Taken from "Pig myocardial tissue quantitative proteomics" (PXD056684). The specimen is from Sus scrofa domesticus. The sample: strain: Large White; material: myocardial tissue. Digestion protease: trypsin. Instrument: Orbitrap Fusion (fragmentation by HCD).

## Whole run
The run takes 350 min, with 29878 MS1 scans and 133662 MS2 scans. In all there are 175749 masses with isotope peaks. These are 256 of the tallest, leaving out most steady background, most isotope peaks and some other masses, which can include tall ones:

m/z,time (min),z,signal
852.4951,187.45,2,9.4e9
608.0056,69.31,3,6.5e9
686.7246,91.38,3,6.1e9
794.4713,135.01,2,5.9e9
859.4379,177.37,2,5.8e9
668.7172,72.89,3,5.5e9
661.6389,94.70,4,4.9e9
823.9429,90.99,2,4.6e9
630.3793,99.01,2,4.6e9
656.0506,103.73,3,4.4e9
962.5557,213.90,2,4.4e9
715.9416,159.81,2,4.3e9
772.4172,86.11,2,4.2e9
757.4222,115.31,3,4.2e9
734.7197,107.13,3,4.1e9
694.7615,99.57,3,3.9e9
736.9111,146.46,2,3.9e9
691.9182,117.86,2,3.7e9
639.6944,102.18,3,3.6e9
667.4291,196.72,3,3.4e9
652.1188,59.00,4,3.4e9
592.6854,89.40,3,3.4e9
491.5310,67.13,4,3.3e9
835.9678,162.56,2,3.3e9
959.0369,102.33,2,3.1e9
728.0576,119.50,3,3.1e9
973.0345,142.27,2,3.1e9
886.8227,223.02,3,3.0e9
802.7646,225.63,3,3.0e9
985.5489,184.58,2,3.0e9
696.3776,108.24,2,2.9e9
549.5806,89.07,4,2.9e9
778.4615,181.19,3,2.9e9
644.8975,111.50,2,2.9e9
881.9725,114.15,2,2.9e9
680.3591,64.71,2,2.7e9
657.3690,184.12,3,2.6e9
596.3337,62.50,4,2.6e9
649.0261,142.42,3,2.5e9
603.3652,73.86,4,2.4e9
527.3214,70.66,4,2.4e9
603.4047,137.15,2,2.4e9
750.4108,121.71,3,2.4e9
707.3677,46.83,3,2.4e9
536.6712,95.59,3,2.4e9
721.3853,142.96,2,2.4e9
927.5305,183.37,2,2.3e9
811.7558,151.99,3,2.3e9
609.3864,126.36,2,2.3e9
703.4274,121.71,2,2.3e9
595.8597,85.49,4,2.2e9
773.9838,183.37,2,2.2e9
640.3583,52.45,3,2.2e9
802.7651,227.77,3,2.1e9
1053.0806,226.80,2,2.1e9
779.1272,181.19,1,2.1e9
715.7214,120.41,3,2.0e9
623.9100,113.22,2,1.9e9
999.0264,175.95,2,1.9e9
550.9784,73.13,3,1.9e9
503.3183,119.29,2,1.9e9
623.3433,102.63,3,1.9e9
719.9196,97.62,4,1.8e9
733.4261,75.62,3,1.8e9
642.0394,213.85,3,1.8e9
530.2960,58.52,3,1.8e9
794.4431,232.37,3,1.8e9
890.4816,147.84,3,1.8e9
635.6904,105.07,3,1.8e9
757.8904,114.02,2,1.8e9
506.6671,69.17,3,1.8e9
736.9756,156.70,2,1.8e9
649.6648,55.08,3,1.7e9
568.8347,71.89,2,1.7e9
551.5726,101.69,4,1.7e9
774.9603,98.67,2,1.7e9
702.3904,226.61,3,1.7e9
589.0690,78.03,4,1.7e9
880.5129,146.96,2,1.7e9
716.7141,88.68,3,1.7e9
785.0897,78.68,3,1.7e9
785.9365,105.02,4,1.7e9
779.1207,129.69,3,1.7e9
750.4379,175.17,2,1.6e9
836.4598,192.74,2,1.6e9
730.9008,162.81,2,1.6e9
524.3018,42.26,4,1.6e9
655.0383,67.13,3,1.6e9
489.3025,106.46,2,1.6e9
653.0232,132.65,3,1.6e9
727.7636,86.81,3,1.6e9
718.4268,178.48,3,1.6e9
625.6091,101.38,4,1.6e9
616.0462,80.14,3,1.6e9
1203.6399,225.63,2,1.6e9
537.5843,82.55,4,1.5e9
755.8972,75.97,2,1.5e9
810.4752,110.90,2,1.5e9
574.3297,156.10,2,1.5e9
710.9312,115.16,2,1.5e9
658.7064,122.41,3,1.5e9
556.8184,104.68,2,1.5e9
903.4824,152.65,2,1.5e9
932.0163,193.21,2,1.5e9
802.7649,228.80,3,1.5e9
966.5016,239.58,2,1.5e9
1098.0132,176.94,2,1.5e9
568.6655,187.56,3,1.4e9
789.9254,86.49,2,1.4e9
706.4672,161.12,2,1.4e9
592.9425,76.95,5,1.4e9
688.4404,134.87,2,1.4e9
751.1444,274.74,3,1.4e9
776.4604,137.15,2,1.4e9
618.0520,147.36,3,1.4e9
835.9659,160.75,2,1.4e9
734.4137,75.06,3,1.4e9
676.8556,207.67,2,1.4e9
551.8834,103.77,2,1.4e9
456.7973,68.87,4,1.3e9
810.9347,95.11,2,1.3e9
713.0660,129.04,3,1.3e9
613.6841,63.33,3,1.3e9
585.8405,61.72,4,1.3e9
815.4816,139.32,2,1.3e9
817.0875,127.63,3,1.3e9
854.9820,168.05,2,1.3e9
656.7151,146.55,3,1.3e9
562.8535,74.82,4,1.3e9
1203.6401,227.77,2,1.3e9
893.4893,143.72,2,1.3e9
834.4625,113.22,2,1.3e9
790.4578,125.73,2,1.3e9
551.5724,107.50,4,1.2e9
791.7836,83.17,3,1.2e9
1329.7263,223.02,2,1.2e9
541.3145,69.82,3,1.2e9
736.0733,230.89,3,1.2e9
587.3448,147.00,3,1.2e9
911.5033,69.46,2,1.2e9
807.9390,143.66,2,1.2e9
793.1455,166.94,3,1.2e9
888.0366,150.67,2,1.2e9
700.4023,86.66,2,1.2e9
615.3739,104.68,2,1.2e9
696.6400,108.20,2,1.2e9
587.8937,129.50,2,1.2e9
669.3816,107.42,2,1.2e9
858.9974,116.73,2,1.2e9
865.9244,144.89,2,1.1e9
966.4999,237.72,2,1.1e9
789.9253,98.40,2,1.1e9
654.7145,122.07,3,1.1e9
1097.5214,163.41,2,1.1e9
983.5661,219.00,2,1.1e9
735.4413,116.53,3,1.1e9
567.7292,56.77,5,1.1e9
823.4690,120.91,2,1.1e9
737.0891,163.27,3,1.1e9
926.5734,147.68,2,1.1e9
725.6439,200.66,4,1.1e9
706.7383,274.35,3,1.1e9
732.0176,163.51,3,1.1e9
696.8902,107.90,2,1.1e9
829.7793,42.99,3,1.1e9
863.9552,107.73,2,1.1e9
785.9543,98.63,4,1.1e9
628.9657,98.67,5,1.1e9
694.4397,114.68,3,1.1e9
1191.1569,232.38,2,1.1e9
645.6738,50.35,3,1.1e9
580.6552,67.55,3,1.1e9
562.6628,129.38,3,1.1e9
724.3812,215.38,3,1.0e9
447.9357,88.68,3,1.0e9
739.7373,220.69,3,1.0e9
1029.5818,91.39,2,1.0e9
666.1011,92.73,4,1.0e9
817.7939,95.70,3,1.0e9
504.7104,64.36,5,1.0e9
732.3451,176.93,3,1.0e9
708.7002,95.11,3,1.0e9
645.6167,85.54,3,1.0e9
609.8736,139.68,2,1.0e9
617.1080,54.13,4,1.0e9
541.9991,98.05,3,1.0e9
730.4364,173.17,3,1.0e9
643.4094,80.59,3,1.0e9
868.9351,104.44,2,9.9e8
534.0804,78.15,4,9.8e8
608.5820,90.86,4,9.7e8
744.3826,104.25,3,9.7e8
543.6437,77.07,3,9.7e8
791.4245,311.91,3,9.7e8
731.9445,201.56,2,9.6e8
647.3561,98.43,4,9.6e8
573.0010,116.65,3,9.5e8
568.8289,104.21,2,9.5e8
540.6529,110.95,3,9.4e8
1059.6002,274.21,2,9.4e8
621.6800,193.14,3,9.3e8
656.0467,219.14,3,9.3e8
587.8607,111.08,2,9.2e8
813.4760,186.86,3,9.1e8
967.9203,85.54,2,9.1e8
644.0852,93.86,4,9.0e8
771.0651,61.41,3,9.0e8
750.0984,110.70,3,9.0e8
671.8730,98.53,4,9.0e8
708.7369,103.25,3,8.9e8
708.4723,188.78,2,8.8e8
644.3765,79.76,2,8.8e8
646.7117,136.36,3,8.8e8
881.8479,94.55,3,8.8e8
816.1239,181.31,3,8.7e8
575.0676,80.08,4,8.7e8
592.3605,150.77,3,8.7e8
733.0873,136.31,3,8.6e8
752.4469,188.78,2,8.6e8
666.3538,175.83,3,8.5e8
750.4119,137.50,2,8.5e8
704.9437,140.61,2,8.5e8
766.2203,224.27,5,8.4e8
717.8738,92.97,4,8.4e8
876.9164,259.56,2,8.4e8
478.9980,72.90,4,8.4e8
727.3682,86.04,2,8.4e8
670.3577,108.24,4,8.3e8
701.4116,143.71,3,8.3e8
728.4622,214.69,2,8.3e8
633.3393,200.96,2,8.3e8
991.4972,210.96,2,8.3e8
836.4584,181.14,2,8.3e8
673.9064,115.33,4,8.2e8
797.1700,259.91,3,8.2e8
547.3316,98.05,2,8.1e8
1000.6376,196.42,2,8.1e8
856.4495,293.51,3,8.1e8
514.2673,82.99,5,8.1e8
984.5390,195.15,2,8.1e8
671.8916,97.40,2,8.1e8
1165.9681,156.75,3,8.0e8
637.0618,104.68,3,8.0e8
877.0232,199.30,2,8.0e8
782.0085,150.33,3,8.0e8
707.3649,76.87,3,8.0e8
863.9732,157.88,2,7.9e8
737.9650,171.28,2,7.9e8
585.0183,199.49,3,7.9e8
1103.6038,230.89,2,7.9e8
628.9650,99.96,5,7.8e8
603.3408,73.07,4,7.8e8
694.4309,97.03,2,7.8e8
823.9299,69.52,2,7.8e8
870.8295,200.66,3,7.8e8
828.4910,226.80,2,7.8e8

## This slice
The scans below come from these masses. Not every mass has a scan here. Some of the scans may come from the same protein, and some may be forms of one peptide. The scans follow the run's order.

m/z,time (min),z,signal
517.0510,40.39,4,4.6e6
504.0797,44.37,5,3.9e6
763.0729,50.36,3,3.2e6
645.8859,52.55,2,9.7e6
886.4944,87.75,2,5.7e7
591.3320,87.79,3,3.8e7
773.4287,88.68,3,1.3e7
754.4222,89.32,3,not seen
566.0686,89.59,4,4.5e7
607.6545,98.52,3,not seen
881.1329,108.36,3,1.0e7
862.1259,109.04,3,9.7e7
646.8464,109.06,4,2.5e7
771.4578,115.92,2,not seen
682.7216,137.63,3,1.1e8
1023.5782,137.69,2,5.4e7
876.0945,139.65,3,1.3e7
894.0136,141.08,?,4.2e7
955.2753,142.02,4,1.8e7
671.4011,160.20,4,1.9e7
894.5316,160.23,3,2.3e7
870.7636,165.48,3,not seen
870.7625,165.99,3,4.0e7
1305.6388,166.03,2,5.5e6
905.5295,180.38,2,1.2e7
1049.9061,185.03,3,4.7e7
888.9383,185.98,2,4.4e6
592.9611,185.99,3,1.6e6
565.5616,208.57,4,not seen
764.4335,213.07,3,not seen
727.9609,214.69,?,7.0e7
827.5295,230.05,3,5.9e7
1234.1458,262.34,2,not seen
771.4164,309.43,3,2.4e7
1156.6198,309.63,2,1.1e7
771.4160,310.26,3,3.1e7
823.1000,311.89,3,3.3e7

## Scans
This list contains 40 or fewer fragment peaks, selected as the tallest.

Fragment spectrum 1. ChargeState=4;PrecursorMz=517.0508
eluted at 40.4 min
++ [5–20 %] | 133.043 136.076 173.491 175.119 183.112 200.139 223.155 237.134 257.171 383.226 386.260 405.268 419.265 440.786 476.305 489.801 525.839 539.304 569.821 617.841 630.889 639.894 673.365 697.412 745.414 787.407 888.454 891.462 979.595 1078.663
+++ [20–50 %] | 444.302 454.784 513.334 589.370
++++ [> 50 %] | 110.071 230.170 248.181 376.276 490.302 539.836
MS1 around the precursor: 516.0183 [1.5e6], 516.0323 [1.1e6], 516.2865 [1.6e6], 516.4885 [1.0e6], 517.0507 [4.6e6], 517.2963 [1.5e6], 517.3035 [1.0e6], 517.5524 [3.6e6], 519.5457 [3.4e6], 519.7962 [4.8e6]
Candidates:
* [TMT6plex]-K[TMT6plex]SYAAVVTNC[Carbamidomethyl]HK[TMT6plex]	very high
Protein: Titin (A0A8D1CN76)
Ions assigned:
490.30  b5 2+
539.84  b6 2+
230.17  whole tag
376.28  y1
110.07  immonium H
454.78  b4 2+
513.33  y2
589.37  b7 2+
257.17  y2 2+
673.37  y3
133.04  immonium C(cam)
419.27  b3 2+
979.60  b5
639.89  b8 2+
630.89  b8-H2O 2+
136.08  immonium Y
888.45  y5
787.41  y4
1078.66  b6

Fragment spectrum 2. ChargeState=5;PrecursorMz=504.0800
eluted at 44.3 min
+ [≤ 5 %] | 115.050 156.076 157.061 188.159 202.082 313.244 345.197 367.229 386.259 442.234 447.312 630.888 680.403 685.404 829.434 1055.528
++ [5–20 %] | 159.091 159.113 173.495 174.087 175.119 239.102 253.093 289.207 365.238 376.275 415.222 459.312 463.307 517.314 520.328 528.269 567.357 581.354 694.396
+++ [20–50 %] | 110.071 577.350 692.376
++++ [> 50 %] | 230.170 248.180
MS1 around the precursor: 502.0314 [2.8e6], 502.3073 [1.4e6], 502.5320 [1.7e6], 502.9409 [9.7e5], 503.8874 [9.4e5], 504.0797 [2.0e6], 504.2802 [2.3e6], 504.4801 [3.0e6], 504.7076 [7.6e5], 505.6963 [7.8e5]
Candidates:
* [TMT6plex]-NSVSLSWTK[TMT6plex]PEHDGGSK[TMT6plex]	high
Protein: Titin (A0A8D1CN76)
Ions assigned:
230.17  whole tag
110.07  immonium H
577.35  y4
692.38  y5
376.28  y1
159.09  immonium W
415.22  y6 2+
463.31  y2
520.33  y3
528.27  y8 2+
1055.53  y8
202.08  int. GGS
829.43  y6
685.40  int. TK[TMT6plex]PE

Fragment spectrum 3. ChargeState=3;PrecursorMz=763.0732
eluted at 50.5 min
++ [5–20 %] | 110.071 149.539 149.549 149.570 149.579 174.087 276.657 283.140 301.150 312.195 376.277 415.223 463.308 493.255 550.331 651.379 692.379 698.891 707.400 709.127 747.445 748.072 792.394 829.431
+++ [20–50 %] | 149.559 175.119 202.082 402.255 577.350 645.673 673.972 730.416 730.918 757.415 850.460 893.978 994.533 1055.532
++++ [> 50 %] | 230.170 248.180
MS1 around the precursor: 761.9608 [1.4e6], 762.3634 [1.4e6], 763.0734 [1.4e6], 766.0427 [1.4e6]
Compared with scan 2, this peptide measures about 229.17 Da lighter. Shared peaks include scan 2's y1, y2, y4, y5, y6, y6 2+ and y8.
Candidates:
* NSVSLSWTK[TMT6plex]PEHDGGSK[TMT6plex]	very high
Protein: Titin (A0A8D1CN76)
Ions assigned:
230.17  whole tag
577.35  y4
1055.53  y8
202.08  b2
757.42  y10 2+
893.98  y12 2+
850.46  y11 2+
463.31  y2
174.09  a2
376.28  y1
283.14  b3-H2O
692.38  y5
301.15  b3
110.07  immonium H
829.43  y6
415.22  y6 2+

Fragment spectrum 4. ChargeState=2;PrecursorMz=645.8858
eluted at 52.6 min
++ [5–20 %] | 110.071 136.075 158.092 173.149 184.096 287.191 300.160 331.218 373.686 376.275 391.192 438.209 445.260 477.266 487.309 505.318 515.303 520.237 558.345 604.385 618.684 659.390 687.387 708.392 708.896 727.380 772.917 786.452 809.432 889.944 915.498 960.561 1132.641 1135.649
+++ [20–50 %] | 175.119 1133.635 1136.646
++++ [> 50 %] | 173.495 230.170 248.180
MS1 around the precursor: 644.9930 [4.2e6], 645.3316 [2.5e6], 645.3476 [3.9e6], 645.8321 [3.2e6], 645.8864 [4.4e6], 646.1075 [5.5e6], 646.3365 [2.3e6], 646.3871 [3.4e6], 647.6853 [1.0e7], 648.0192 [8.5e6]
Candidates:
* [TMT6plex]-TNIEVEK[TMT6plex]	very high
Protein: Titin (A0A8D1CN76)
Ions assigned:
230.17  whole tag
376.28  y1
687.39  b4
604.39  y3
445.26  b2
505.32  y2
558.35  b3
915.50  b6
331.22  b1
960.56  y6
487.31  y2-H2O
786.45  b5
659.39  a4

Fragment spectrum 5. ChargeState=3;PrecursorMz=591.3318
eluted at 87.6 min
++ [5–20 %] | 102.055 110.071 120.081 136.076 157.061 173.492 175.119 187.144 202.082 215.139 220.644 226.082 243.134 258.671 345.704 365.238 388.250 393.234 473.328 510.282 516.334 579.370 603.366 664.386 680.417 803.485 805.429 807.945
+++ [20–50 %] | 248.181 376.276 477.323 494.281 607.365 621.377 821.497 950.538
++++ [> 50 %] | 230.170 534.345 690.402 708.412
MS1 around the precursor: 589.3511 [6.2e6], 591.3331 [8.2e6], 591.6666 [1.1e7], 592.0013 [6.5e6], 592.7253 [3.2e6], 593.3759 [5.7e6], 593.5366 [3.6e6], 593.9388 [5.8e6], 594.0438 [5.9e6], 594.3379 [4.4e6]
Candidates:
* [TMT6plex]-YTLTLENSSGTK[TMT6plex]	high
* [TMT6plex]-YTLTLESNSGTK[TMT6plex]	very low
Two adjacent residues could be the other way round.
Protein: Titin (A0A8D1CN76)
Ions assigned (best match):
708.41  b4
230.17  whole tag
534.35  y3
690.40  b4-H2O
376.28  y1
621.38  y4
607.37  b3
494.28  b2
477.32  y2
821.50  b5
950.54  b6
803.49  b5-H2O
393.23  b1
102.06  immonium E
365.24  a1
516.33  y3-H2O
136.08  immonium Y
603.37  y4-H2O
345.70  y5-H2O 2+
680.42  a4
258.67  y3-H2O 2+
805.43  y6-NH3
243.13  int. LE
202.08  int. NS
579.37  a3
187.14  int. TL-CO
215.14  int. TL

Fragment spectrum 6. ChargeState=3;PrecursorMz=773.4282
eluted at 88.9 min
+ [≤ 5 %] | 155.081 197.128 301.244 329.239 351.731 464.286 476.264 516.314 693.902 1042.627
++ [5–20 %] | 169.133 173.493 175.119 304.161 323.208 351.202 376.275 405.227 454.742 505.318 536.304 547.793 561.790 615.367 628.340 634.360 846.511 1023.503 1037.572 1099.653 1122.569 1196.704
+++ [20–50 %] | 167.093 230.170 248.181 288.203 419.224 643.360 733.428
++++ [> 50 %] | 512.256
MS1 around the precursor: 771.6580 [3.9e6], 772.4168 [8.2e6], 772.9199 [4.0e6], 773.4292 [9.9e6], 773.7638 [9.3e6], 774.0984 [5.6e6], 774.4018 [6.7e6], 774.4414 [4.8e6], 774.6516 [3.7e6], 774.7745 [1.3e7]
Candidates:
* [TMT6plex]-AGVGEH[Carbamidomethyl]ADVPGPVIVEEK[TMT6plex]	high
Protein: Titin (A0A8D1CN76)
Ions assigned:
512.26  b8 2+
419.22  b6 2+
230.17  whole tag
733.43  y4
643.36  b5
1023.50  b8
634.36  y3
376.28  y1
1196.70  y9
561.79  b9 2+
846.51  y5
351.20  int. VPGP
505.32  y2
454.74  b7 2+
169.13  int. VP-CO
615.37  a5
1122.57  b9
1099.65  y8
464.29  y6-H2O 2+
1042.63  y7
155.08  int. PG
197.13  int. VP

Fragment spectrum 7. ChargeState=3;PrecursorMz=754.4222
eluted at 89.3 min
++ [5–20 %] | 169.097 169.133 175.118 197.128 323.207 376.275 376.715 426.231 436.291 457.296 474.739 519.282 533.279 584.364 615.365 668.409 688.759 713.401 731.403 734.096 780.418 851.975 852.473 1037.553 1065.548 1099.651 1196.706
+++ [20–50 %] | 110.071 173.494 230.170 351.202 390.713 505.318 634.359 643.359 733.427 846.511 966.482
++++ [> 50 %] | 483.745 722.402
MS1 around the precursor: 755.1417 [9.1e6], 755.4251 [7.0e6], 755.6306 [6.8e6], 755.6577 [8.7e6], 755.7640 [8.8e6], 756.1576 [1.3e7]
Relative to scan 6, the neutral mass is about 57.02 Da lighter. Recurring here: scan 6's b5, y1, y2, y3, y4, y5, y8 and y9. Shifted by that mass, divided by the ion's charge: scan 6's b6 2+ to 390.71, b7 2+ to 426.23, b8 to 966.48, b8 2+ to 483.75, b9 to 1065.55.
Candidates:
* [TMT6plex]-AGVGEHADVPGPVIVEEK[TMT6plex]	very high
Protein: Titin (A0A8D1CN76)
Ions assigned:
483.75  b8 2+
390.71  b6 2+
966.48  b8
733.43  y4
230.17  whole tag
643.36  b5
634.36  y3
351.20  int. VPGP
846.51  y5
110.07  immonium H
505.32  y2
376.28  y1
533.28  b9 2+
1196.71  y9
1065.55  b9
169.13  int. VP-CO
426.23  b7 2+
615.37  a5
474.74  b8-H2O 2+
1099.65  y8
1037.55  a9
780.42  b6
457.30  b3
197.13  int. VP

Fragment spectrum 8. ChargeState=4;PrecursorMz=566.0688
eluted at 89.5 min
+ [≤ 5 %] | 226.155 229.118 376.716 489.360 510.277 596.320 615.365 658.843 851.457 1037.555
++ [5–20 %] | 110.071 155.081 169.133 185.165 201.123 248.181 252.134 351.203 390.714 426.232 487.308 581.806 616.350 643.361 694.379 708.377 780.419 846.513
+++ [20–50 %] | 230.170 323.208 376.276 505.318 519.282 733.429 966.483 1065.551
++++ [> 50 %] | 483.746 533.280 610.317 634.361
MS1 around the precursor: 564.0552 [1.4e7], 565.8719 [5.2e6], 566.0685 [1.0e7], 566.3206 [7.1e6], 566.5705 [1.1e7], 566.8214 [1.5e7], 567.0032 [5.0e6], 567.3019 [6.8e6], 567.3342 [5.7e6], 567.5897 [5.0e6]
The same neutral mass as scan 7, at another charge and at about the same time. Shared peaks include scan 7's b8 2+, b9, b9 2+, y1, y2, y3, y4 and y5.
Candidates:
* [TMT6plex]-AGVGEHADVPGPVIVEEK[TMT6plex]	very high
Protein: Titin (A0A8D1CN76)
Ions assigned:
483.75  b8 2+
533.28  b9 2+
610.32  b11 2+
634.36  y3
505.32  y2
376.28  y1
966.48  b8
733.43  y4
1065.55  b9
230.17  whole tag
351.20  int. VPGP
390.71  b6 2+
643.36  b5
426.23  b7 2+
110.07  immonium H
581.81  b10 2+
708.38  b13 2+
155.08  int. PG
616.35  y3-H2O
846.51  y5
252.13  int. PGP
201.12  int. VE-CO
780.42  b6
487.31  y2-H2O
1037.56  a9
229.12  int. VE
851.46  b7
658.84  b12 2+
615.37  a5

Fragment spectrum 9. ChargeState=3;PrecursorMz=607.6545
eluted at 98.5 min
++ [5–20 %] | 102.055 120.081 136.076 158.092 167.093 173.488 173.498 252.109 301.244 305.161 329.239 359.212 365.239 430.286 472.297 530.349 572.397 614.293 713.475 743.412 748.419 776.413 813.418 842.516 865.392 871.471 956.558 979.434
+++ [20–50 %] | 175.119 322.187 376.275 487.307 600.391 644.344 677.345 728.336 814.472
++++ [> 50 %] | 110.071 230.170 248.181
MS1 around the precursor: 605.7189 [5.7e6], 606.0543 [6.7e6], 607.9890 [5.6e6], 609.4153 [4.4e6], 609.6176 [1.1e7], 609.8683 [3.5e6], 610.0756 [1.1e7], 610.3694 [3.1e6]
Candidates:
* [TMT6plex]-VTGLLENHNYEFR	very high
Protein: Titin (A0A8D1CN76)
Ions assigned:
110.07  immonium H
230.17  whole tag
600.39  b4
175.12  y1
487.31  b3
728.34  y5
322.19  y2
713.48  b5
572.40  a4
120.08  immonium F
842.52  b6
329.24  b1
614.29  y4
956.56  b7
301.24  a1
158.09  y1-NH3
102.06  immonium E
136.08  immonium Y
865.39  y6
252.11  int. NH
305.16  y2-NH3
430.29  b2
979.43  y7
Likely also present: [TMT6plex]-VEADVAGHGQEVLIR, charge 3, m/z 608.00; its peaks: b4 644.34, b5 743.41, y7 814.47, b7 871.47

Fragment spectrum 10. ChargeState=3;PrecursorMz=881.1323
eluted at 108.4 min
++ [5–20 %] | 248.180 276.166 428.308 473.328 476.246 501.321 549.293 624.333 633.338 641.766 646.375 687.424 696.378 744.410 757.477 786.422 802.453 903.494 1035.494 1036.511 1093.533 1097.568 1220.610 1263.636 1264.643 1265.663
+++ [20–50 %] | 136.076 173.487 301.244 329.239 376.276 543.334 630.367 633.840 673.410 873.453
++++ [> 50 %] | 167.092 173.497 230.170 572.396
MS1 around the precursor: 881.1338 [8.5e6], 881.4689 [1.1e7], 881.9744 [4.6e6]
Candidates:
* [TMT6plex]-VTAENEYGIGLPAH[Carbamidomethyl]TDDPVK[TMT6plex]	high
Protein: Titin (A0A8D1CN76)
Ions assigned:
572.40  y3
230.17  whole tag
376.28  y1
873.45  b6
329.24  b1
633.84  y9 2+ isotope
136.08  immonium Y
301.24  a1
630.37  b4
1093.53  b8
903.49  y6
1264.64  b10 isotope
633.34  y9 2+
687.42  y4
744.41  b5
473.33  a3
1265.66  y9
1263.64  b10
802.45  y5
624.33  y9-H2O 2+
549.29  y7 2+
1097.57  y7
501.32  b3
1035.49  b17 2+
1036.51  b7

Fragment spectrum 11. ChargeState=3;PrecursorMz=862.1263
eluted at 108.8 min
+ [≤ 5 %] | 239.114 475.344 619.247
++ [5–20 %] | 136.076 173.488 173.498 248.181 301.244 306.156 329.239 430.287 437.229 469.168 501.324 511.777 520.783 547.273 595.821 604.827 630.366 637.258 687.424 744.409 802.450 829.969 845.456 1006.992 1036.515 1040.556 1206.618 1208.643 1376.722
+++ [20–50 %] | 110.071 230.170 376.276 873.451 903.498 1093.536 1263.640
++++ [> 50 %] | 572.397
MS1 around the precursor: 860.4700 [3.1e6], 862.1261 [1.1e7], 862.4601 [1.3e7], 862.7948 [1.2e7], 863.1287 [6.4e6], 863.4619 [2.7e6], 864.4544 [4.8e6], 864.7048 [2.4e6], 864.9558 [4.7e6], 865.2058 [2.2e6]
Against scan 10, this peptide measures about 57.02 Da lighter. Shared peaks include scan 10's b7, b8, b10, y1, y3, y4, y5 and y6. Moved by the same mass, divided by the ion's charge: that scan's b17 2+ to 1006.99, y7 to 1040.56, y7 2+ to 520.78, y9 to 1208.64, y9 2+ to 604.83.
Candidates:
* [TMT6plex]-VTAENEYGIGLPAHTDDPVK[TMT6plex]	very high
Protein: Titin (A0A8D1CN76)
Ions assigned:
572.40  y3
873.45  b6
1093.54  b8
230.17  whole tag
376.28  y1
110.07  immonium H
1263.64  b10
903.50  y6
136.08  immonium Y
630.37  b4
604.83  y9 2+
687.42  y4
744.41  b5
802.45  y5
637.26  int. PAHTDD
1208.64  y9
1036.52  b7
329.24  b1
511.78  y7-H2O 2+
520.78  y7 2+
469.17  int. HTDD
1206.62  b9
595.82  y9-H2O 2+
1376.72  b11
1040.56  y7
501.32  b3
306.16  int. PAH
301.24  a1
845.46  a6
430.29  b2
1006.99  b17 2+
239.11  int. HT
475.34  y2

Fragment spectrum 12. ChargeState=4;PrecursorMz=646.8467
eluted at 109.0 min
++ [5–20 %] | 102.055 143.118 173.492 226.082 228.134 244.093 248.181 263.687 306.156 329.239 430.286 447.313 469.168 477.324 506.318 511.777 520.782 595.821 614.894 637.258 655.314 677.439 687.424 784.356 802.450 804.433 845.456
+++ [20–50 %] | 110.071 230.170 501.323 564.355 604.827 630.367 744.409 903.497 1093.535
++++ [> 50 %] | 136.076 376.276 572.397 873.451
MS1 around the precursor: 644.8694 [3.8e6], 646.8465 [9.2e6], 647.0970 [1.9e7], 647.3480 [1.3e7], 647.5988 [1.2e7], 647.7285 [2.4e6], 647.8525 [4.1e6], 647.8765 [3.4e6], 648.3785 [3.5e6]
The same neutral mass as scan 11, in a different charge state and at about the same time. Shared peaks include that scan's b8, y1, y3, y4, y5, y6, y7 2+ and y9 2+.
Candidates:
* [TMT6plex]-VTAENEYGIGLPAHTDDPVK[TMT6plex]	very high
Protein: Titin (A0A8D1CN76)
Ions assigned:
572.40  y3
136.08  immonium Y
873.45  b6
376.28  y1
630.37  b4
744.41  b5
230.17  whole tag
604.83  y9 2+
501.32  b3
110.07  immonium H
903.50  y6
1093.54  b8
520.78  y7 2+
845.46  a6
511.78  y7-H2O 2+
430.29  b2
687.42  y4
637.26  int. PAHTDD
329.24  b1
102.06  immonium E
802.45  y5
226.08  int. EN-H2O
228.13  int. GIG
306.16  int. PAH
595.82  y9-H2O 2+
469.17  int. HTDD
244.09  int. EN

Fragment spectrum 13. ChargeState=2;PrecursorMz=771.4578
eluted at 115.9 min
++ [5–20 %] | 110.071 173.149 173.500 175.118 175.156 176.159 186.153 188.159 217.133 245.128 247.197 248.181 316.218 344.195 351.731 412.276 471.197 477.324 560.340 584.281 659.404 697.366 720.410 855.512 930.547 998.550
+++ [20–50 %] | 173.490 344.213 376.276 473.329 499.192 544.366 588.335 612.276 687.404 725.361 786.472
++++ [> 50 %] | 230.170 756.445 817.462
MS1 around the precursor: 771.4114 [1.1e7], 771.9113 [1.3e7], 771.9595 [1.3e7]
Candidates:
* [TMT6plex]-NPFVVPDAPK[TMT6plex]	very high
Protein: Titin (A0A8D1CN76)
Ions assigned:
230.17  whole tag
756.45  y5
544.37  y3
344.21  b1
376.28  y1
473.33  y2
687.40  b4
786.47  b5
588.34  b3
316.22  a1
659.40  a4
855.51  y6
344.20  int. PFV
560.34  a3
998.55  b7

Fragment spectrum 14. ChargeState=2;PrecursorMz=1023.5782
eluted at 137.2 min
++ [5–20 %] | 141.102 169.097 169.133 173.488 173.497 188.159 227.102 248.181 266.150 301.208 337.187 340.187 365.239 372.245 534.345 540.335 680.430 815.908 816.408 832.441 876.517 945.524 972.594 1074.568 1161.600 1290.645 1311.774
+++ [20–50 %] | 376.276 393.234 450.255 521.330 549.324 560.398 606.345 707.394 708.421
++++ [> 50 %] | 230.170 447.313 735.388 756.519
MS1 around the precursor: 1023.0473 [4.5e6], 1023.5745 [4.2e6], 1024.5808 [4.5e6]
Candidates:
* [TMT6plex]-YGVGEPLESEPVIAK[TMT6plex]	very high
Protein: Titin (A0A8D1CN76)
Ions assigned:
230.17  whole tag
735.39  b5
756.52  y5
447.31  y2
376.28  y1
707.39  a5
450.26  b2
560.40  y3
549.32  b3
393.23  b1
521.33  a3
606.35  b4
972.59  y7
1311.77  y10
1290.65  b10
365.24  a1
1074.57  b8
945.52  b7
340.19  int. EPL
227.10  int. EP
832.44  b6
1161.60  b9

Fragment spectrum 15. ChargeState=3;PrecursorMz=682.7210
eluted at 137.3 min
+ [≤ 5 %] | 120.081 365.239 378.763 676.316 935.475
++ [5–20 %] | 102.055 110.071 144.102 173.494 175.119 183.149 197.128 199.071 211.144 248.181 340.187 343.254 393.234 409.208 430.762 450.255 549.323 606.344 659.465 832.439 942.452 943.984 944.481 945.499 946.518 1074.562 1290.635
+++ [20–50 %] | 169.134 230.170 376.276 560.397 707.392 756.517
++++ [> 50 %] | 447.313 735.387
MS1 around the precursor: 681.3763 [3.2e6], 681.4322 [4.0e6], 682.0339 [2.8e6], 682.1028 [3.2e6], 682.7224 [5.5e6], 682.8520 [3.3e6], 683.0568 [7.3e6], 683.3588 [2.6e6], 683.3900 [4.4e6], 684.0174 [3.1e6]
The same neutral mass as scan 14, at another charge and at about the same time. The peaks in common include scan 14's b5, b6, b8, b10, y1, y2, y3 and y5.
Candidates:
* [TMT6plex]-YGVGEPLESEPVIAK[TMT6plex]	very high
Protein: Titin (A0A8D1CN76)
Ions assigned:
735.39  b5
447.31  y2
560.40  y3
756.52  y5
230.17  whole tag
376.28  y1
169.13  int. PV-CO
707.39  a5
549.32  b3
197.13  int. PV
606.34  b4
183.15  int. PL-CO
659.47  y4
102.06  immonium E
1074.56  b8
340.19  int. EPL
211.14  int. PL
832.44  b6
450.26  b2
1290.64  b10
393.23  b1
365.24  a1
378.76  y5 2+

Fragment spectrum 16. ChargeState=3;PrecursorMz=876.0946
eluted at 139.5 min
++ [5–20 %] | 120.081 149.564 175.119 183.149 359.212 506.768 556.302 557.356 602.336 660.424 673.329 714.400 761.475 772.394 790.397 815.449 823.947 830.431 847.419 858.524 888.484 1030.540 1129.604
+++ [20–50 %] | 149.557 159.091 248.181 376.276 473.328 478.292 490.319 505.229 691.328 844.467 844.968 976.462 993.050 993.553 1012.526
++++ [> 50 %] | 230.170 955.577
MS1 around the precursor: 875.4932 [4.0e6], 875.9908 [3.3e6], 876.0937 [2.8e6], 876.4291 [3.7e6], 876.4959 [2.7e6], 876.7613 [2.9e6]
Candidates:
* [TMT6plex]-C[Carbamidomethyl]DVSVGEWTM[Oxidation]C[Carbamidomethyl]TPPTGINK[TMT6plex]	very high
Protein: Titin (A0A8D1CN76)
Ions assigned:
230.17  whole tag
955.58  y7
976.46  b7
376.28  y1
478.29  y7 2+
490.32  y2
691.33  b4
159.09  immonium W
505.23  b2
858.52  y6
790.40  b5
660.42  y4
761.48  y5
847.42  b6

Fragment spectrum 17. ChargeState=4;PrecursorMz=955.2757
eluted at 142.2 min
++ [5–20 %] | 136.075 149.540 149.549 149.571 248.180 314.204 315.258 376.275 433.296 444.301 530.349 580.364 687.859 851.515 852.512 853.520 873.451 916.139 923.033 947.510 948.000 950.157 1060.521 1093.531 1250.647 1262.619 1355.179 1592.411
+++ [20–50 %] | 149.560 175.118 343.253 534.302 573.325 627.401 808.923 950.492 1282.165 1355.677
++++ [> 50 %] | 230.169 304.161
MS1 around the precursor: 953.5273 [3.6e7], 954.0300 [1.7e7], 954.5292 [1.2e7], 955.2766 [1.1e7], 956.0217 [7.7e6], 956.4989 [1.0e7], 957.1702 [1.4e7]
Candidates:
* [TMT6plex]-VTAENEYGIGLPAHTDDPVK[TMT6plex]VAEVPQPPGK[TMT6plex] selected as M+2	low
Protein: Titin (A0A8D1CN76), if the peptide is right
Ions assigned:
230.17  whole tag
627.40  y4
314.20  y4 2+
853.52  y6 isotope
852.51  y6
376.28  y1
873.45  b6
530.35  y3
1093.53  b8
136.08  immonium Y
433.30  y2

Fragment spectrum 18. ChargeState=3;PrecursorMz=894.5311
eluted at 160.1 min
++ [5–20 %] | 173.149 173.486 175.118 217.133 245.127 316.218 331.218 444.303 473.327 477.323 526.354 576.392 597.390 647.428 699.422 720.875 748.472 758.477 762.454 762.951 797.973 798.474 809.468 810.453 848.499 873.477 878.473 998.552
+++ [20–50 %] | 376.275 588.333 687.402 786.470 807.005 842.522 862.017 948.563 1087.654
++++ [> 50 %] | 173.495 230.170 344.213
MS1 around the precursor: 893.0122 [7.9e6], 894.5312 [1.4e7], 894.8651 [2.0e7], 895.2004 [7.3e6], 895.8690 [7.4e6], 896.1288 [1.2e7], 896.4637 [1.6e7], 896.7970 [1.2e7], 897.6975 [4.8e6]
Compared with scan 13, this peptide measures about 1139.67 Da heavier. The peaks in common include scan 13's b1, b3, b4, b5, b7 and y1.
Candidates:
* [TMT6plex]-NPFVVPDAPK[TMT6plex]APEITAVTK[TMT6plex]	very high
Protein: Titin (A0A8D1CN76)
Ions assigned:
230.17  whole tag
344.21  b1
687.40  b4
842.52  y12 2+
786.47  b5
948.56  y14 2+
807.01  y11 2+
1087.65  y8
376.28  y1
588.33  b3
998.55  b7
477.32  y2
762.95  b10 2+ isotope
762.45  b10 2+
798.47  b11 2+ isotope
748.47  y5
316.22  a1
797.97  b11 2+
245.13  int. PF
758.48  y10 2+
597.39  int. APK[TMT6plex]A
647.43  y4
526.35  int. APK[TMT6plex]
217.13  int. PF-CO
576.39  y3
809.47  int. PDAPK[TMT6plex]A

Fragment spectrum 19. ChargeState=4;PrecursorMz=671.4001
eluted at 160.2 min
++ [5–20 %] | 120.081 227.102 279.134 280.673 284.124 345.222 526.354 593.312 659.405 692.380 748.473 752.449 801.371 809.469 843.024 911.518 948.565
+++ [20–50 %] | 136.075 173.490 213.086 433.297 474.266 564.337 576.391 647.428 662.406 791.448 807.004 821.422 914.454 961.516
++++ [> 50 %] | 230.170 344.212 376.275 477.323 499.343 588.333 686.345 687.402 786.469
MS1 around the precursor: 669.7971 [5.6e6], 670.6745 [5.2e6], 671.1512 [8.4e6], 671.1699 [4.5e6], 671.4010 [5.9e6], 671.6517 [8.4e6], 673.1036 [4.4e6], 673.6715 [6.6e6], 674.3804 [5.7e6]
Candidates:
* [TMT6plex]-NPFVVPDAPK[TMT6plex]APEITAVTK[TMT6plex] selected as M+1	very high
Protein: Titin (A0A8D1CN76)
Ions assigned:
687.40  b4
477.32  y2
376.28  y1
786.47  b5
230.17  whole tag
588.33  b3
344.21  b1
576.39  y3
213.09  int. PD
647.43  y4
807.00  y11 2+
748.47  y5
659.41  a4
526.35  int. APK[TMT6plex]
120.08  immonium F
284.12  int. PDA
227.10  int. PE
809.47  int. PDAPK[TMT6plex]A
948.57  y14 2+
752.45  int. PK[TMT6plex]APE

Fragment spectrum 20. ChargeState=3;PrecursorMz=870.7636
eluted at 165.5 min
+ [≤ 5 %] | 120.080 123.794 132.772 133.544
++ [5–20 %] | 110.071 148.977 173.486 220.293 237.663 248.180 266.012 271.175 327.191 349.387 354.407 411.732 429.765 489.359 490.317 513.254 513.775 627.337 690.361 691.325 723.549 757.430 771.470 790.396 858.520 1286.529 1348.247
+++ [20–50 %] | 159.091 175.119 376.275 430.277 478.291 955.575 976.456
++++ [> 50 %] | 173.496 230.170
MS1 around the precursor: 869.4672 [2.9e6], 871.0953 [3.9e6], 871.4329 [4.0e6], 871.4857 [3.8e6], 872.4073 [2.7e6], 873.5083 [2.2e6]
Against scan 16, the neutral mass is about 15.99 Da lighter. Recurring here: scan 16's b4, b5, b7, y1, y2, y6, y7 and y7 2+.
Candidates:
* [TMT6plex]-C[Carbamidomethyl]DVSVGEWTMC[Carbamidomethyl]TPPTGINK[TMT6plex]	high
Protein: Titin (A0A8D1CN76)
Ions assigned:
230.17  whole tag
955.58  y7
478.29  y7 2+
976.46  b7
376.28  y1
159.09  immonium W
858.52  y6
691.33  b4
790.40  b5
490.32  y2
429.77  y6 2+

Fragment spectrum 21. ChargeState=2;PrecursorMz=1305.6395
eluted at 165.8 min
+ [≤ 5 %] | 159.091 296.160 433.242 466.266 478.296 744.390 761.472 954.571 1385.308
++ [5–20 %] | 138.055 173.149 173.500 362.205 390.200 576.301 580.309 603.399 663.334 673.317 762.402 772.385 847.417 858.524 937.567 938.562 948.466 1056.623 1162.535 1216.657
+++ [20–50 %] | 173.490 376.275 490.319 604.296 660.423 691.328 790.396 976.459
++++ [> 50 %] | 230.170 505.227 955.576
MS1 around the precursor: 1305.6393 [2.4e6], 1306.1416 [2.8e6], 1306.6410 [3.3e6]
Same neutral mass as scan 20, in a different charge state and at about the same time. The peaks in common include that scan's b4, b5, b7, y1, y2, y6 and y7.
Candidates:
* [TMT6plex]-C[Carbamidomethyl]DVSVGEWTMC[Carbamidomethyl]TPPTGINK[TMT6plex]	very high
Protein: Titin (A0A8D1CN76)
Ions assigned:
955.58  y7
505.23  b2
230.17  whole tag
691.33  b4
376.28  y1
490.32  y2
604.30  b3
976.46  b7
660.42  y4
790.40  b5
858.52  y6
847.42  b6
762.40  a5
673.32  b4-H2O
390.20  b1
1162.54  b8
362.21  a1
576.30  a3
1056.62  y8
948.47  a7
772.39  b5-H2O
603.40  y3
1216.66  y9
937.57  y7-H2O
663.33  a4
580.31  int. PPTGIN
466.27  int. PPTGI
761.47  y5
296.16  int. TPP
159.09  immonium W

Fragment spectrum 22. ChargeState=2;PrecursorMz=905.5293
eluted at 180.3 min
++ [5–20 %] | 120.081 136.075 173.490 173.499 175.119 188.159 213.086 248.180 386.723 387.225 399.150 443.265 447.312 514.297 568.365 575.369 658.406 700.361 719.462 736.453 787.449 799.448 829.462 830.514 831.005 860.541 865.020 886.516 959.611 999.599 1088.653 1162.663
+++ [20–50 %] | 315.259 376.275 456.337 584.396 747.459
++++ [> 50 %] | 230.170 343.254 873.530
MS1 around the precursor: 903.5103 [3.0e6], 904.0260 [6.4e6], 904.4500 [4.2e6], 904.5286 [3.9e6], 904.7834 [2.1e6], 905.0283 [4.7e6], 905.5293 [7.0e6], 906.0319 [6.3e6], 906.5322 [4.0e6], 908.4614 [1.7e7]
Candidates:
* [TMT6plex]-IIQYIVEM[Oxidation]QAK[TMT6plex]	very high
Protein: Titin (A0A8D1CN76)
Ions assigned:
230.17  whole tag
873.53  p-CH4SO 2+
343.25  b1
376.28  y1
584.40  b3
315.26  a1
747.46  b4
456.34  b2
860.54  b5
886.52  y6-CH4SO
658.41  y4-CH4SO
447.31  y2
787.45  y5-CH4SO
959.61  b6
999.60  y7-CH4SO
719.46  a4
1088.65  b7
575.37  y3
136.08  immonium Y
1162.66  y8-CH4SO

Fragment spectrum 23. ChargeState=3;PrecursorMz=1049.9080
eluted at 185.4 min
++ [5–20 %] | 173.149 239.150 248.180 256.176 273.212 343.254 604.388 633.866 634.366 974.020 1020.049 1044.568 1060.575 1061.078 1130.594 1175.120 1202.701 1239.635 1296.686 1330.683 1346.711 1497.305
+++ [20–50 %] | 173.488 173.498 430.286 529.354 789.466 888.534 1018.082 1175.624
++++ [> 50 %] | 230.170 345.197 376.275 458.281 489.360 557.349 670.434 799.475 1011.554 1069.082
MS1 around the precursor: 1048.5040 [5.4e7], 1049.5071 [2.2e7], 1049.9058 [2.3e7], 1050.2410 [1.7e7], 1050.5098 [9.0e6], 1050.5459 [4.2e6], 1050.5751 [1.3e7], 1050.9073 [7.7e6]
Candidates:
* [TMT6plex]-DLVIEPDVRPGFNTYSVQVGQDLK[TMT6plex]	very high
Protein: Titin (A0A8D1CN76)
Ions assigned:
489.36  y2
557.35  b3
1069.08  y17 2+
230.17  whole tag
345.20  b1
458.28  b2
799.48  b5
1011.55  b7
376.28  y1
670.43  b4
789.47  y5
430.29  a2
1175.62  y19 2+ isotope
529.35  a3
888.53  y6
1061.08  y17-NH3 2+ isotope
604.39  y3
634.37  b9 2+ isotope
1175.12  y19 2+
1060.58  y17-NH3 2+
633.87  b9 2+
1202.70  y9
256.18  int. VR
1130.59  b18 2+
1239.64  y20 2+

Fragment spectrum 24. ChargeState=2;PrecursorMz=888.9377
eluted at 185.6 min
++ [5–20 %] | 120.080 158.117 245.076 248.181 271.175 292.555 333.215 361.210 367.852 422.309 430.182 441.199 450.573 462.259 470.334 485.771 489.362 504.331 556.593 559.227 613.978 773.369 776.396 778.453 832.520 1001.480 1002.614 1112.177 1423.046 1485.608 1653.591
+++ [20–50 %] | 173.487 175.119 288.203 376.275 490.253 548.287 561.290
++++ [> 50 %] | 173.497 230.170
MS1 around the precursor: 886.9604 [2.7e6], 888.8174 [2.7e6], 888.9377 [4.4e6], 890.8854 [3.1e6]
Candidates:
* [TMT6plex]-MEAPDLDLDMELR	very high
Protein: Titin (A0A8D1CN76)
Ions assigned:
230.17  whole tag
490.25  b2
175.12  y1
548.29  y4
288.20  y2
561.29  b3
776.40  y6
1001.48  b7
361.21  b1
773.37  b5
333.22  a1
271.18  y2-NH3
462.26  a2
441.20  int. PDLD

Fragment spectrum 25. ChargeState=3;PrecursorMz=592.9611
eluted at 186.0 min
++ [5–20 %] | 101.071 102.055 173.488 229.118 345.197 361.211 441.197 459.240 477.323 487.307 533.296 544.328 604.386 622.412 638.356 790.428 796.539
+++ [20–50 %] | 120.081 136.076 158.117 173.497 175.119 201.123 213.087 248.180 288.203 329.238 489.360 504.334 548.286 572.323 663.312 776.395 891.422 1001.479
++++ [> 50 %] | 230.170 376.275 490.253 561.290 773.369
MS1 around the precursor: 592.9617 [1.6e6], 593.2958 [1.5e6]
Same neutral mass as scan 24, at another charge and at about the same time. Recurring here: scan 24's b2, b3, b5, b7, y1, y2, y4 and y6.
Candidates:
* [TMT6plex]-MEAPDLDLDMELR	very high
Protein: Titin (A0A8D1CN76)
Ions assigned:
773.37  b5
230.17  whole tag
561.29  b3
490.25  b2
663.31  y5
548.29  y4
175.12  y1
288.20  y2
213.09  int. PD
776.40  y6
891.42  y7
201.12  int. DL-CO
1001.48  b7
361.21  b1
229.12  int. DL
533.30  a3
102.06  immonium E
441.20  int. PDLD

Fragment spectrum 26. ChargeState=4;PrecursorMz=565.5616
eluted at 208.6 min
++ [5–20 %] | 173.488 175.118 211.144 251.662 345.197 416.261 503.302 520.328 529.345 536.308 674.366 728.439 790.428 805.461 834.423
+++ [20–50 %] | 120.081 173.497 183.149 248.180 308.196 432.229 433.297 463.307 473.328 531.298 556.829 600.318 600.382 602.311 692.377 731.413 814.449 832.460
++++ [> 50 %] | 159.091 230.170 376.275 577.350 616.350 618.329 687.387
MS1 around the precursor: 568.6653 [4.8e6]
Candidates:
* [TMT6plex]-DSVSITWEPPLLDGGSK[TMT6plex]	very high
Protein: Titin (A0A8D1CN76)
Ions assigned:
376.28  y1
618.33  b4
159.09  immonium W
230.17  whole tag
577.35  y4
692.38  y5
463.31  y2
600.32  b4-H2O
183.15  int. PL-CO
832.46  b6
531.30  b3
731.41  b5
556.83  y9 2+
814.45  b6-H2O
308.20  int. PPL
432.23  b2
805.46  y6
520.33  y3
211.14  int. PL
503.30  a3
345.20  b1
251.66  y3-H2O 2+
674.37  y5-H2O
536.31  int. PPLLD

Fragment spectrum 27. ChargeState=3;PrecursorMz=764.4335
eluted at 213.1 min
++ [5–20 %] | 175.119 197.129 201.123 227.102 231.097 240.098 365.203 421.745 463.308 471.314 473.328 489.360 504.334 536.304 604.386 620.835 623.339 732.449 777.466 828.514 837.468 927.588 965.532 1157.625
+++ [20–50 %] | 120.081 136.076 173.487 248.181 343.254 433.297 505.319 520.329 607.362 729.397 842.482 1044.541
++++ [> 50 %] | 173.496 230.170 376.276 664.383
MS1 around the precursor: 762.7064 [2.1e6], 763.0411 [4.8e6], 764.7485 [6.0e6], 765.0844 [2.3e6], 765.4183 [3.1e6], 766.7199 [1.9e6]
Candidates:
* [TMT6plex]-LVWTVVDANVQTLSC[Carbamidomethyl]K[TMT6plex]	very high
Protein: Titin (A0A8D1CN76)
Ions assigned:
230.17  whole tag
376.28  y1
343.25  b1
837.47  y5
623.34  y3
828.51  b5
536.30  y2
965.53  y6
927.59  b6

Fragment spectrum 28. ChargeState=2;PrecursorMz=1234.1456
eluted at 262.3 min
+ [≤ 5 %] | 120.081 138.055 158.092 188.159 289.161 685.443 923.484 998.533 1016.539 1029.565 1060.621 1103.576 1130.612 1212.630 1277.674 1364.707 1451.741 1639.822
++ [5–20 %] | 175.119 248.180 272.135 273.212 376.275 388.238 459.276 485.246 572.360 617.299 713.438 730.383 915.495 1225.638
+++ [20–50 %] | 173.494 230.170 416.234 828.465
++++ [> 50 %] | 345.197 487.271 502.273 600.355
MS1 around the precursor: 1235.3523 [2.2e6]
Candidates:
* [TMT6plex]-DAAIIDSTSSFTSLVLDNVNR	very high
Protein: Titin (A0A8D1CN76)
Ions assigned:
487.27  b3
600.36  b4
502.27  y4
345.20  b1
828.47  b6
416.23  b2
230.17  whole tag
713.44  b5
459.28  a3
388.24  a2
175.12  y1
572.36  a4
272.14  y2-NH3
485.25  y4-NH3
730.38  y6
617.30  y5
1225.64  p-NH3 2+
915.50  b7
1029.57  y9
1016.54  b8
1130.61  y10
289.16  y2
120.08  immonium F
685.44  a5
1639.82  y15
1451.74  y13
998.53  b8-H2O
1277.67  y11
158.09  y1-NH3
1364.71  y12
1103.58  b9

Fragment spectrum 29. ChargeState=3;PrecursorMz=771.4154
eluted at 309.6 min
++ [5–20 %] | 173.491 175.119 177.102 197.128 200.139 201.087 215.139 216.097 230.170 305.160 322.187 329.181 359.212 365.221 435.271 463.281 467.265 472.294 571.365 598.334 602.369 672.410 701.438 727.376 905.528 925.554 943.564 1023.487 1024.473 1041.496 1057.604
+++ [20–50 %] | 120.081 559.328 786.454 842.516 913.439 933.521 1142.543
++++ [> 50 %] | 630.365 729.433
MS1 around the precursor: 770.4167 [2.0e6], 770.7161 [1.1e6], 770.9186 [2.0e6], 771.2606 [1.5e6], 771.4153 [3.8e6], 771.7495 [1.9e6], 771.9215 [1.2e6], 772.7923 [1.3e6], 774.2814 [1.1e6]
Candidates:
* [TMT6plex]-SLEAVITNLTQGEEYLFR	very high
Protein: Titin (A0A8D1CN76)
Ions assigned:
729.43  b5
630.37  b4
120.08  immonium F
913.44  y7
559.33  b3
1142.54  y9
842.52  b6
175.12  y1
1041.50  y8
1024.47  y8-NH3
727.38  y5
201.09  int. EA
216.10  int. TN
322.19  y2
598.33  y4
943.56  b7
701.44  a5
925.55  b7-H2O
1057.60  b8
197.13  int. IT-H2O
230.17  whole tag
215.14  int. IT
435.27  y3
1023.49  y8-H2O
305.16  y2-NH3
602.37  a4
329.18  int. ITN
Likely also present: [TMT6plex]-EIVTNFLAGFEA, charge 2, m/z 770.42; its peaks: b2 472.29, b3 571.37, b4 672.41, b5 786.45, b6 933.52

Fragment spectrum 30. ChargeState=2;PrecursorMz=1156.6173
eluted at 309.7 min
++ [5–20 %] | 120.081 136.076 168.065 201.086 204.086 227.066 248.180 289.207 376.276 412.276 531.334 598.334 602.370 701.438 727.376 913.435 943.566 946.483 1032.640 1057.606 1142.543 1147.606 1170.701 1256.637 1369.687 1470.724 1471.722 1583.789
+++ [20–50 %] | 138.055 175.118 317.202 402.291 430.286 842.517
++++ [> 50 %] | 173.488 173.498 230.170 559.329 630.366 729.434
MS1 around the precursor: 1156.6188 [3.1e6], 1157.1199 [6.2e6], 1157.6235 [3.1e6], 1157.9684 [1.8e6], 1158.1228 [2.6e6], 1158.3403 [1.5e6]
The same neutral mass as scan 29, at another charge and at about the same time. Recurring here: that scan's b6, b7, b8, y1, y4, y5, y7 and y9.
Candidates:
* [TMT6plex]-SLEAVITNLTQGEEYLFR	very high
Protein: Titin (A0A8D1CN76)
Ions assigned:
630.37  b4
729.43  b5
559.33  b3
230.17  whole tag
317.20  b1
842.52  b6
430.29  b2
175.12  y1
402.29  a2
727.38  y5
701.44  a5
531.33  a3
598.33  y4
289.21  a1
1142.54  y9
913.44  y7
943.57  b7
1471.72  y12 isotope
1470.72  y12
1147.61  p-H2O 2+
136.08  immonium Y
1057.61  b8
602.37  a4
412.28  b2-H2O
201.09  int. EA
1170.70  b9
120.08  immonium F

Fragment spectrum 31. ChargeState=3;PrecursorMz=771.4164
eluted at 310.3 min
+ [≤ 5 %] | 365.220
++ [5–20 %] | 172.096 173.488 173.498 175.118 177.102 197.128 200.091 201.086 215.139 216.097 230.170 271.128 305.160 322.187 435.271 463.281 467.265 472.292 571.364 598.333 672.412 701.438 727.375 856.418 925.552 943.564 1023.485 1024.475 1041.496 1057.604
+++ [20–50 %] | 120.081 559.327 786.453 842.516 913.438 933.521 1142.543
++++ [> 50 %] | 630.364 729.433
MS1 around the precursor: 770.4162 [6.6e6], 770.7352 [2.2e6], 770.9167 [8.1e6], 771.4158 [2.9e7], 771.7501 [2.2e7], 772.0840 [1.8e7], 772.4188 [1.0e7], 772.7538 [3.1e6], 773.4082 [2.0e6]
The same precursor as scan 29. Shared peaks include that scan's y1, y2, y3, y4, y5, y7, y8 and y9.
Candidates:
* [TMT6plex]-SLEAVITNLTQGEEYLFR	very high
Protein: Titin (A0A8D1CN76)
Ions assigned:
729.43  b5
630.36  b4
120.08  immonium F
913.44  y7
559.33  b3
842.52  b6
1142.54  y9
175.12  y1
1041.50  y8
201.09  int. EA
598.33  y4
701.44  a5
1024.48  y8-NH3
727.38  y5
322.19  y2
216.10  int. TN
925.55  b7-H2O
943.56  b7
1057.60  b8
435.27  y3
230.17  whole tag
197.13  int. IT-H2O
215.14  int. IT
305.16  y2-NH3
1023.49  y8-H2O
856.42  y6
Likely also present: [TMT6plex]-EIVTNFLAGFEA, charge 2, m/z 770.42; its peaks: b2 472.29, b3 571.36, b4 672.41, b5 786.45, b6 933.52

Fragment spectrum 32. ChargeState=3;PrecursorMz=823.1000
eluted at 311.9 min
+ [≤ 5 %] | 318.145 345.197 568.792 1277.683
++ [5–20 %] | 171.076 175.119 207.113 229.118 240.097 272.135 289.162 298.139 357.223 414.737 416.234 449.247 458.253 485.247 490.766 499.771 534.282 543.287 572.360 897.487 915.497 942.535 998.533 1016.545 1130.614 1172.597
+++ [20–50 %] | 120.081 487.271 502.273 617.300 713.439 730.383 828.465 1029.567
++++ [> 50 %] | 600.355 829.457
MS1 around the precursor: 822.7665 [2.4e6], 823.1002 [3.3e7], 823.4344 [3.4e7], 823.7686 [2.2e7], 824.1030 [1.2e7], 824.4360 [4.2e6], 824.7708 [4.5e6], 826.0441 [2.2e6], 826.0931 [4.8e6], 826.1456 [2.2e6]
The same neutral mass as scan 28, in a different charge state, but 50 min later. The peaks in common include scan 28's y1, y2, y4, y5, y6, y9, y10 and y11.
Candidates:
* [TMT6plex]-DAAIIDSTSSFTSLVLDNVNR	very high
Protein: Titin (A0A8D1CN76)
Ions assigned:
600.36  b4
829.46  y7
828.47  b6
487.27  b3
502.27  y4
730.38  y6
713.44  b5
120.08  immonium F
617.30  y5
1029.57  y9
1130.61  y10
915.50  b7
942.54  y8
229.12  int. ID
897.49  b7-H2O
175.12  y1
1172.60  b10-H2O
272.14  y2-NH3
289.16  y2
416.23  b2
998.53  b8-H2O
1016.55  b8
572.36  a4
485.25  y4-NH3
1277.68  y11
345.20  b1

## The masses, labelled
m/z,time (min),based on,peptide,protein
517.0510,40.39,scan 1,[TMT6plex]-K[TMT6plex]SYAAVVTNC[Carbamidomethyl]HK[TMT6plex],Titin (A0A8D1CN76)
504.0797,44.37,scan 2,[TMT6plex]-NSVSLSWTK[TMT6plex]PEHDGGSK[TMT6plex],Titin (A0A8D1CN76)
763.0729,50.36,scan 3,NSVSLSWTK[TMT6plex]PEHDGGSK[TMT6plex],Titin (A0A8D1CN76)
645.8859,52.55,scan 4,[TMT6plex]-TNIEVEK[TMT6plex],Titin (A0A8D1CN76)
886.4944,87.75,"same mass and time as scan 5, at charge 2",[TMT6plex]-YTLTLENSSGTK[TMT6plex],Titin (A0A8D1CN76)
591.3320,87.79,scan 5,[TMT6plex]-YTLTLENSSGTK[TMT6plex],Titin (A0A8D1CN76)
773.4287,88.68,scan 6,[TMT6plex]-AGVGEH[Carbamidomethyl]ADVPGPVIVEEK[TMT6plex],Titin (A0A8D1CN76)
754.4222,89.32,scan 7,[TMT6plex]-AGVGEHADVPGPVIVEEK[TMT6plex],Titin (A0A8D1CN76)
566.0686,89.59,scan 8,[TMT6plex]-AGVGEHADVPGPVIVEEK[TMT6plex],Titin (A0A8D1CN76)
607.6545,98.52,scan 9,[TMT6plex]-VTGLLENHNYEFR,Titin (A0A8D1CN76)
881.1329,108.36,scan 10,[TMT6plex]-VTAENEYGIGLPAH[Carbamidomethyl]TDDPVK[TMT6plex],Titin (A0A8D1CN76)
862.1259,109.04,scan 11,[TMT6plex]-VTAENEYGIGLPAHTDDPVK[TMT6plex],Titin (A0A8D1CN76)
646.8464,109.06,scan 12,[TMT6plex]-VTAENEYGIGLPAHTDDPVK[TMT6plex],Titin (A0A8D1CN76)
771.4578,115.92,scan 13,[TMT6plex]-NPFVVPDAPK[TMT6plex],Titin (A0A8D1CN76)
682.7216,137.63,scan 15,[TMT6plex]-YGVGEPLESEPVIAK[TMT6plex],Titin (A0A8D1CN76)
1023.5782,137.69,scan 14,[TMT6plex]-YGVGEPLESEPVIAK[TMT6plex],Titin (A0A8D1CN76)
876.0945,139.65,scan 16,[TMT6plex]-C[Carbamidomethyl]DVSVGEWTM[Oxidation]C[Carbamidomethyl]TPPTGINK[TMT6plex],Titin (A0A8D1CN76)
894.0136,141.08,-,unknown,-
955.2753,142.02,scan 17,[TMT6plex]-VTAENEYGIGLPAHTDDPVK[TMT6plex]VAEVPQPPGK[TMT6plex] selected as M+2 (uncertain),"Titin (A0A8D1CN76), if the peptide is right"
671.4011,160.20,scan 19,[TMT6plex]-NPFVVPDAPK[TMT6plex]APEITAVTK[TMT6plex] selected as M+1,Titin (A0A8D1CN76)
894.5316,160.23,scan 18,[TMT6plex]-NPFVVPDAPK[TMT6plex]APEITAVTK[TMT6plex],Titin (A0A8D1CN76)
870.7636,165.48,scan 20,[TMT6plex]-C[Carbamidomethyl]DVSVGEWTMC[Carbamidomethyl]TPPTGINK[TMT6plex],Titin (A0A8D1CN76)
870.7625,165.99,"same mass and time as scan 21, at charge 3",[TMT6plex]-C[Carbamidomethyl]DVSVGEWTMC[Carbamidomethyl]TPPTGINK[TMT6plex],Titin (A0A8D1CN76)
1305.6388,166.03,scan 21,[TMT6plex]-C[Carbamidomethyl]DVSVGEWTMC[Carbamidomethyl]TPPTGINK[TMT6plex],Titin (A0A8D1CN76)
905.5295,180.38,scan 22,[TMT6plex]-IIQYIVEM[Oxidation]QAK[TMT6plex],Titin (A0A8D1CN76)
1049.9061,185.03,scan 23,[TMT6plex]-DLVIEPDVRPGFNTYSVQVGQDLK[TMT6plex],Titin (A0A8D1CN76)
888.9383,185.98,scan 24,[TMT6plex]-MEAPDLDLDMELR,Titin (A0A8D1CN76)
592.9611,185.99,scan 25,[TMT6plex]-MEAPDLDLDMELR,Titin (A0A8D1CN76)
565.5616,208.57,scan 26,[TMT6plex]-DSVSITWEPPLLDGGSK[TMT6plex],Titin (A0A8D1CN76)
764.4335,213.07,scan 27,[TMT6plex]-LVWTVVDANVQTLSC[Carbamidomethyl]K[TMT6plex],Titin (A0A8D1CN76)
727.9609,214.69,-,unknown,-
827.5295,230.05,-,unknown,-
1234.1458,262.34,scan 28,[TMT6plex]-DAAIIDSTSSFTSLVLDNVNR,Titin (A0A8D1CN76)
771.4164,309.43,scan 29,[TMT6plex]-SLEAVITNLTQGEEYLFR,Titin (A0A8D1CN76)
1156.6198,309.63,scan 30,[TMT6plex]-SLEAVITNLTQGEEYLFR,Titin (A0A8D1CN76)
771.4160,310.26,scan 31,[TMT6plex]-SLEAVITNLTQGEEYLFR,Titin (A0A8D1CN76)
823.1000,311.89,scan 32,[TMT6plex]-DAAIIDSTSSFTSLVLDNVNR,Titin (A0A8D1CN76)

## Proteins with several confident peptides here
- Scans 1, 2, 3, 4, 5, 6, 7, 8, 9, 10, 11, 12, 13, 14, 15, 16, 18, 19, 20, 21, 22, 23, 24, 25, 26, 27, 28, 29, 30, 31 and 32: 18 peptides of Titin (A0A8D1CN76). These scans cover residues 16279-16294, 16314-16347, 16395-16407, 16474-16499, 16516-16546, 16582-16602, 16608-16619, 16645-16661, 16675-16686, 16704-16723, 16742-16769, 16782-16799 and 16822-16845 of its 27023 residues. Scan 17 may belong here too.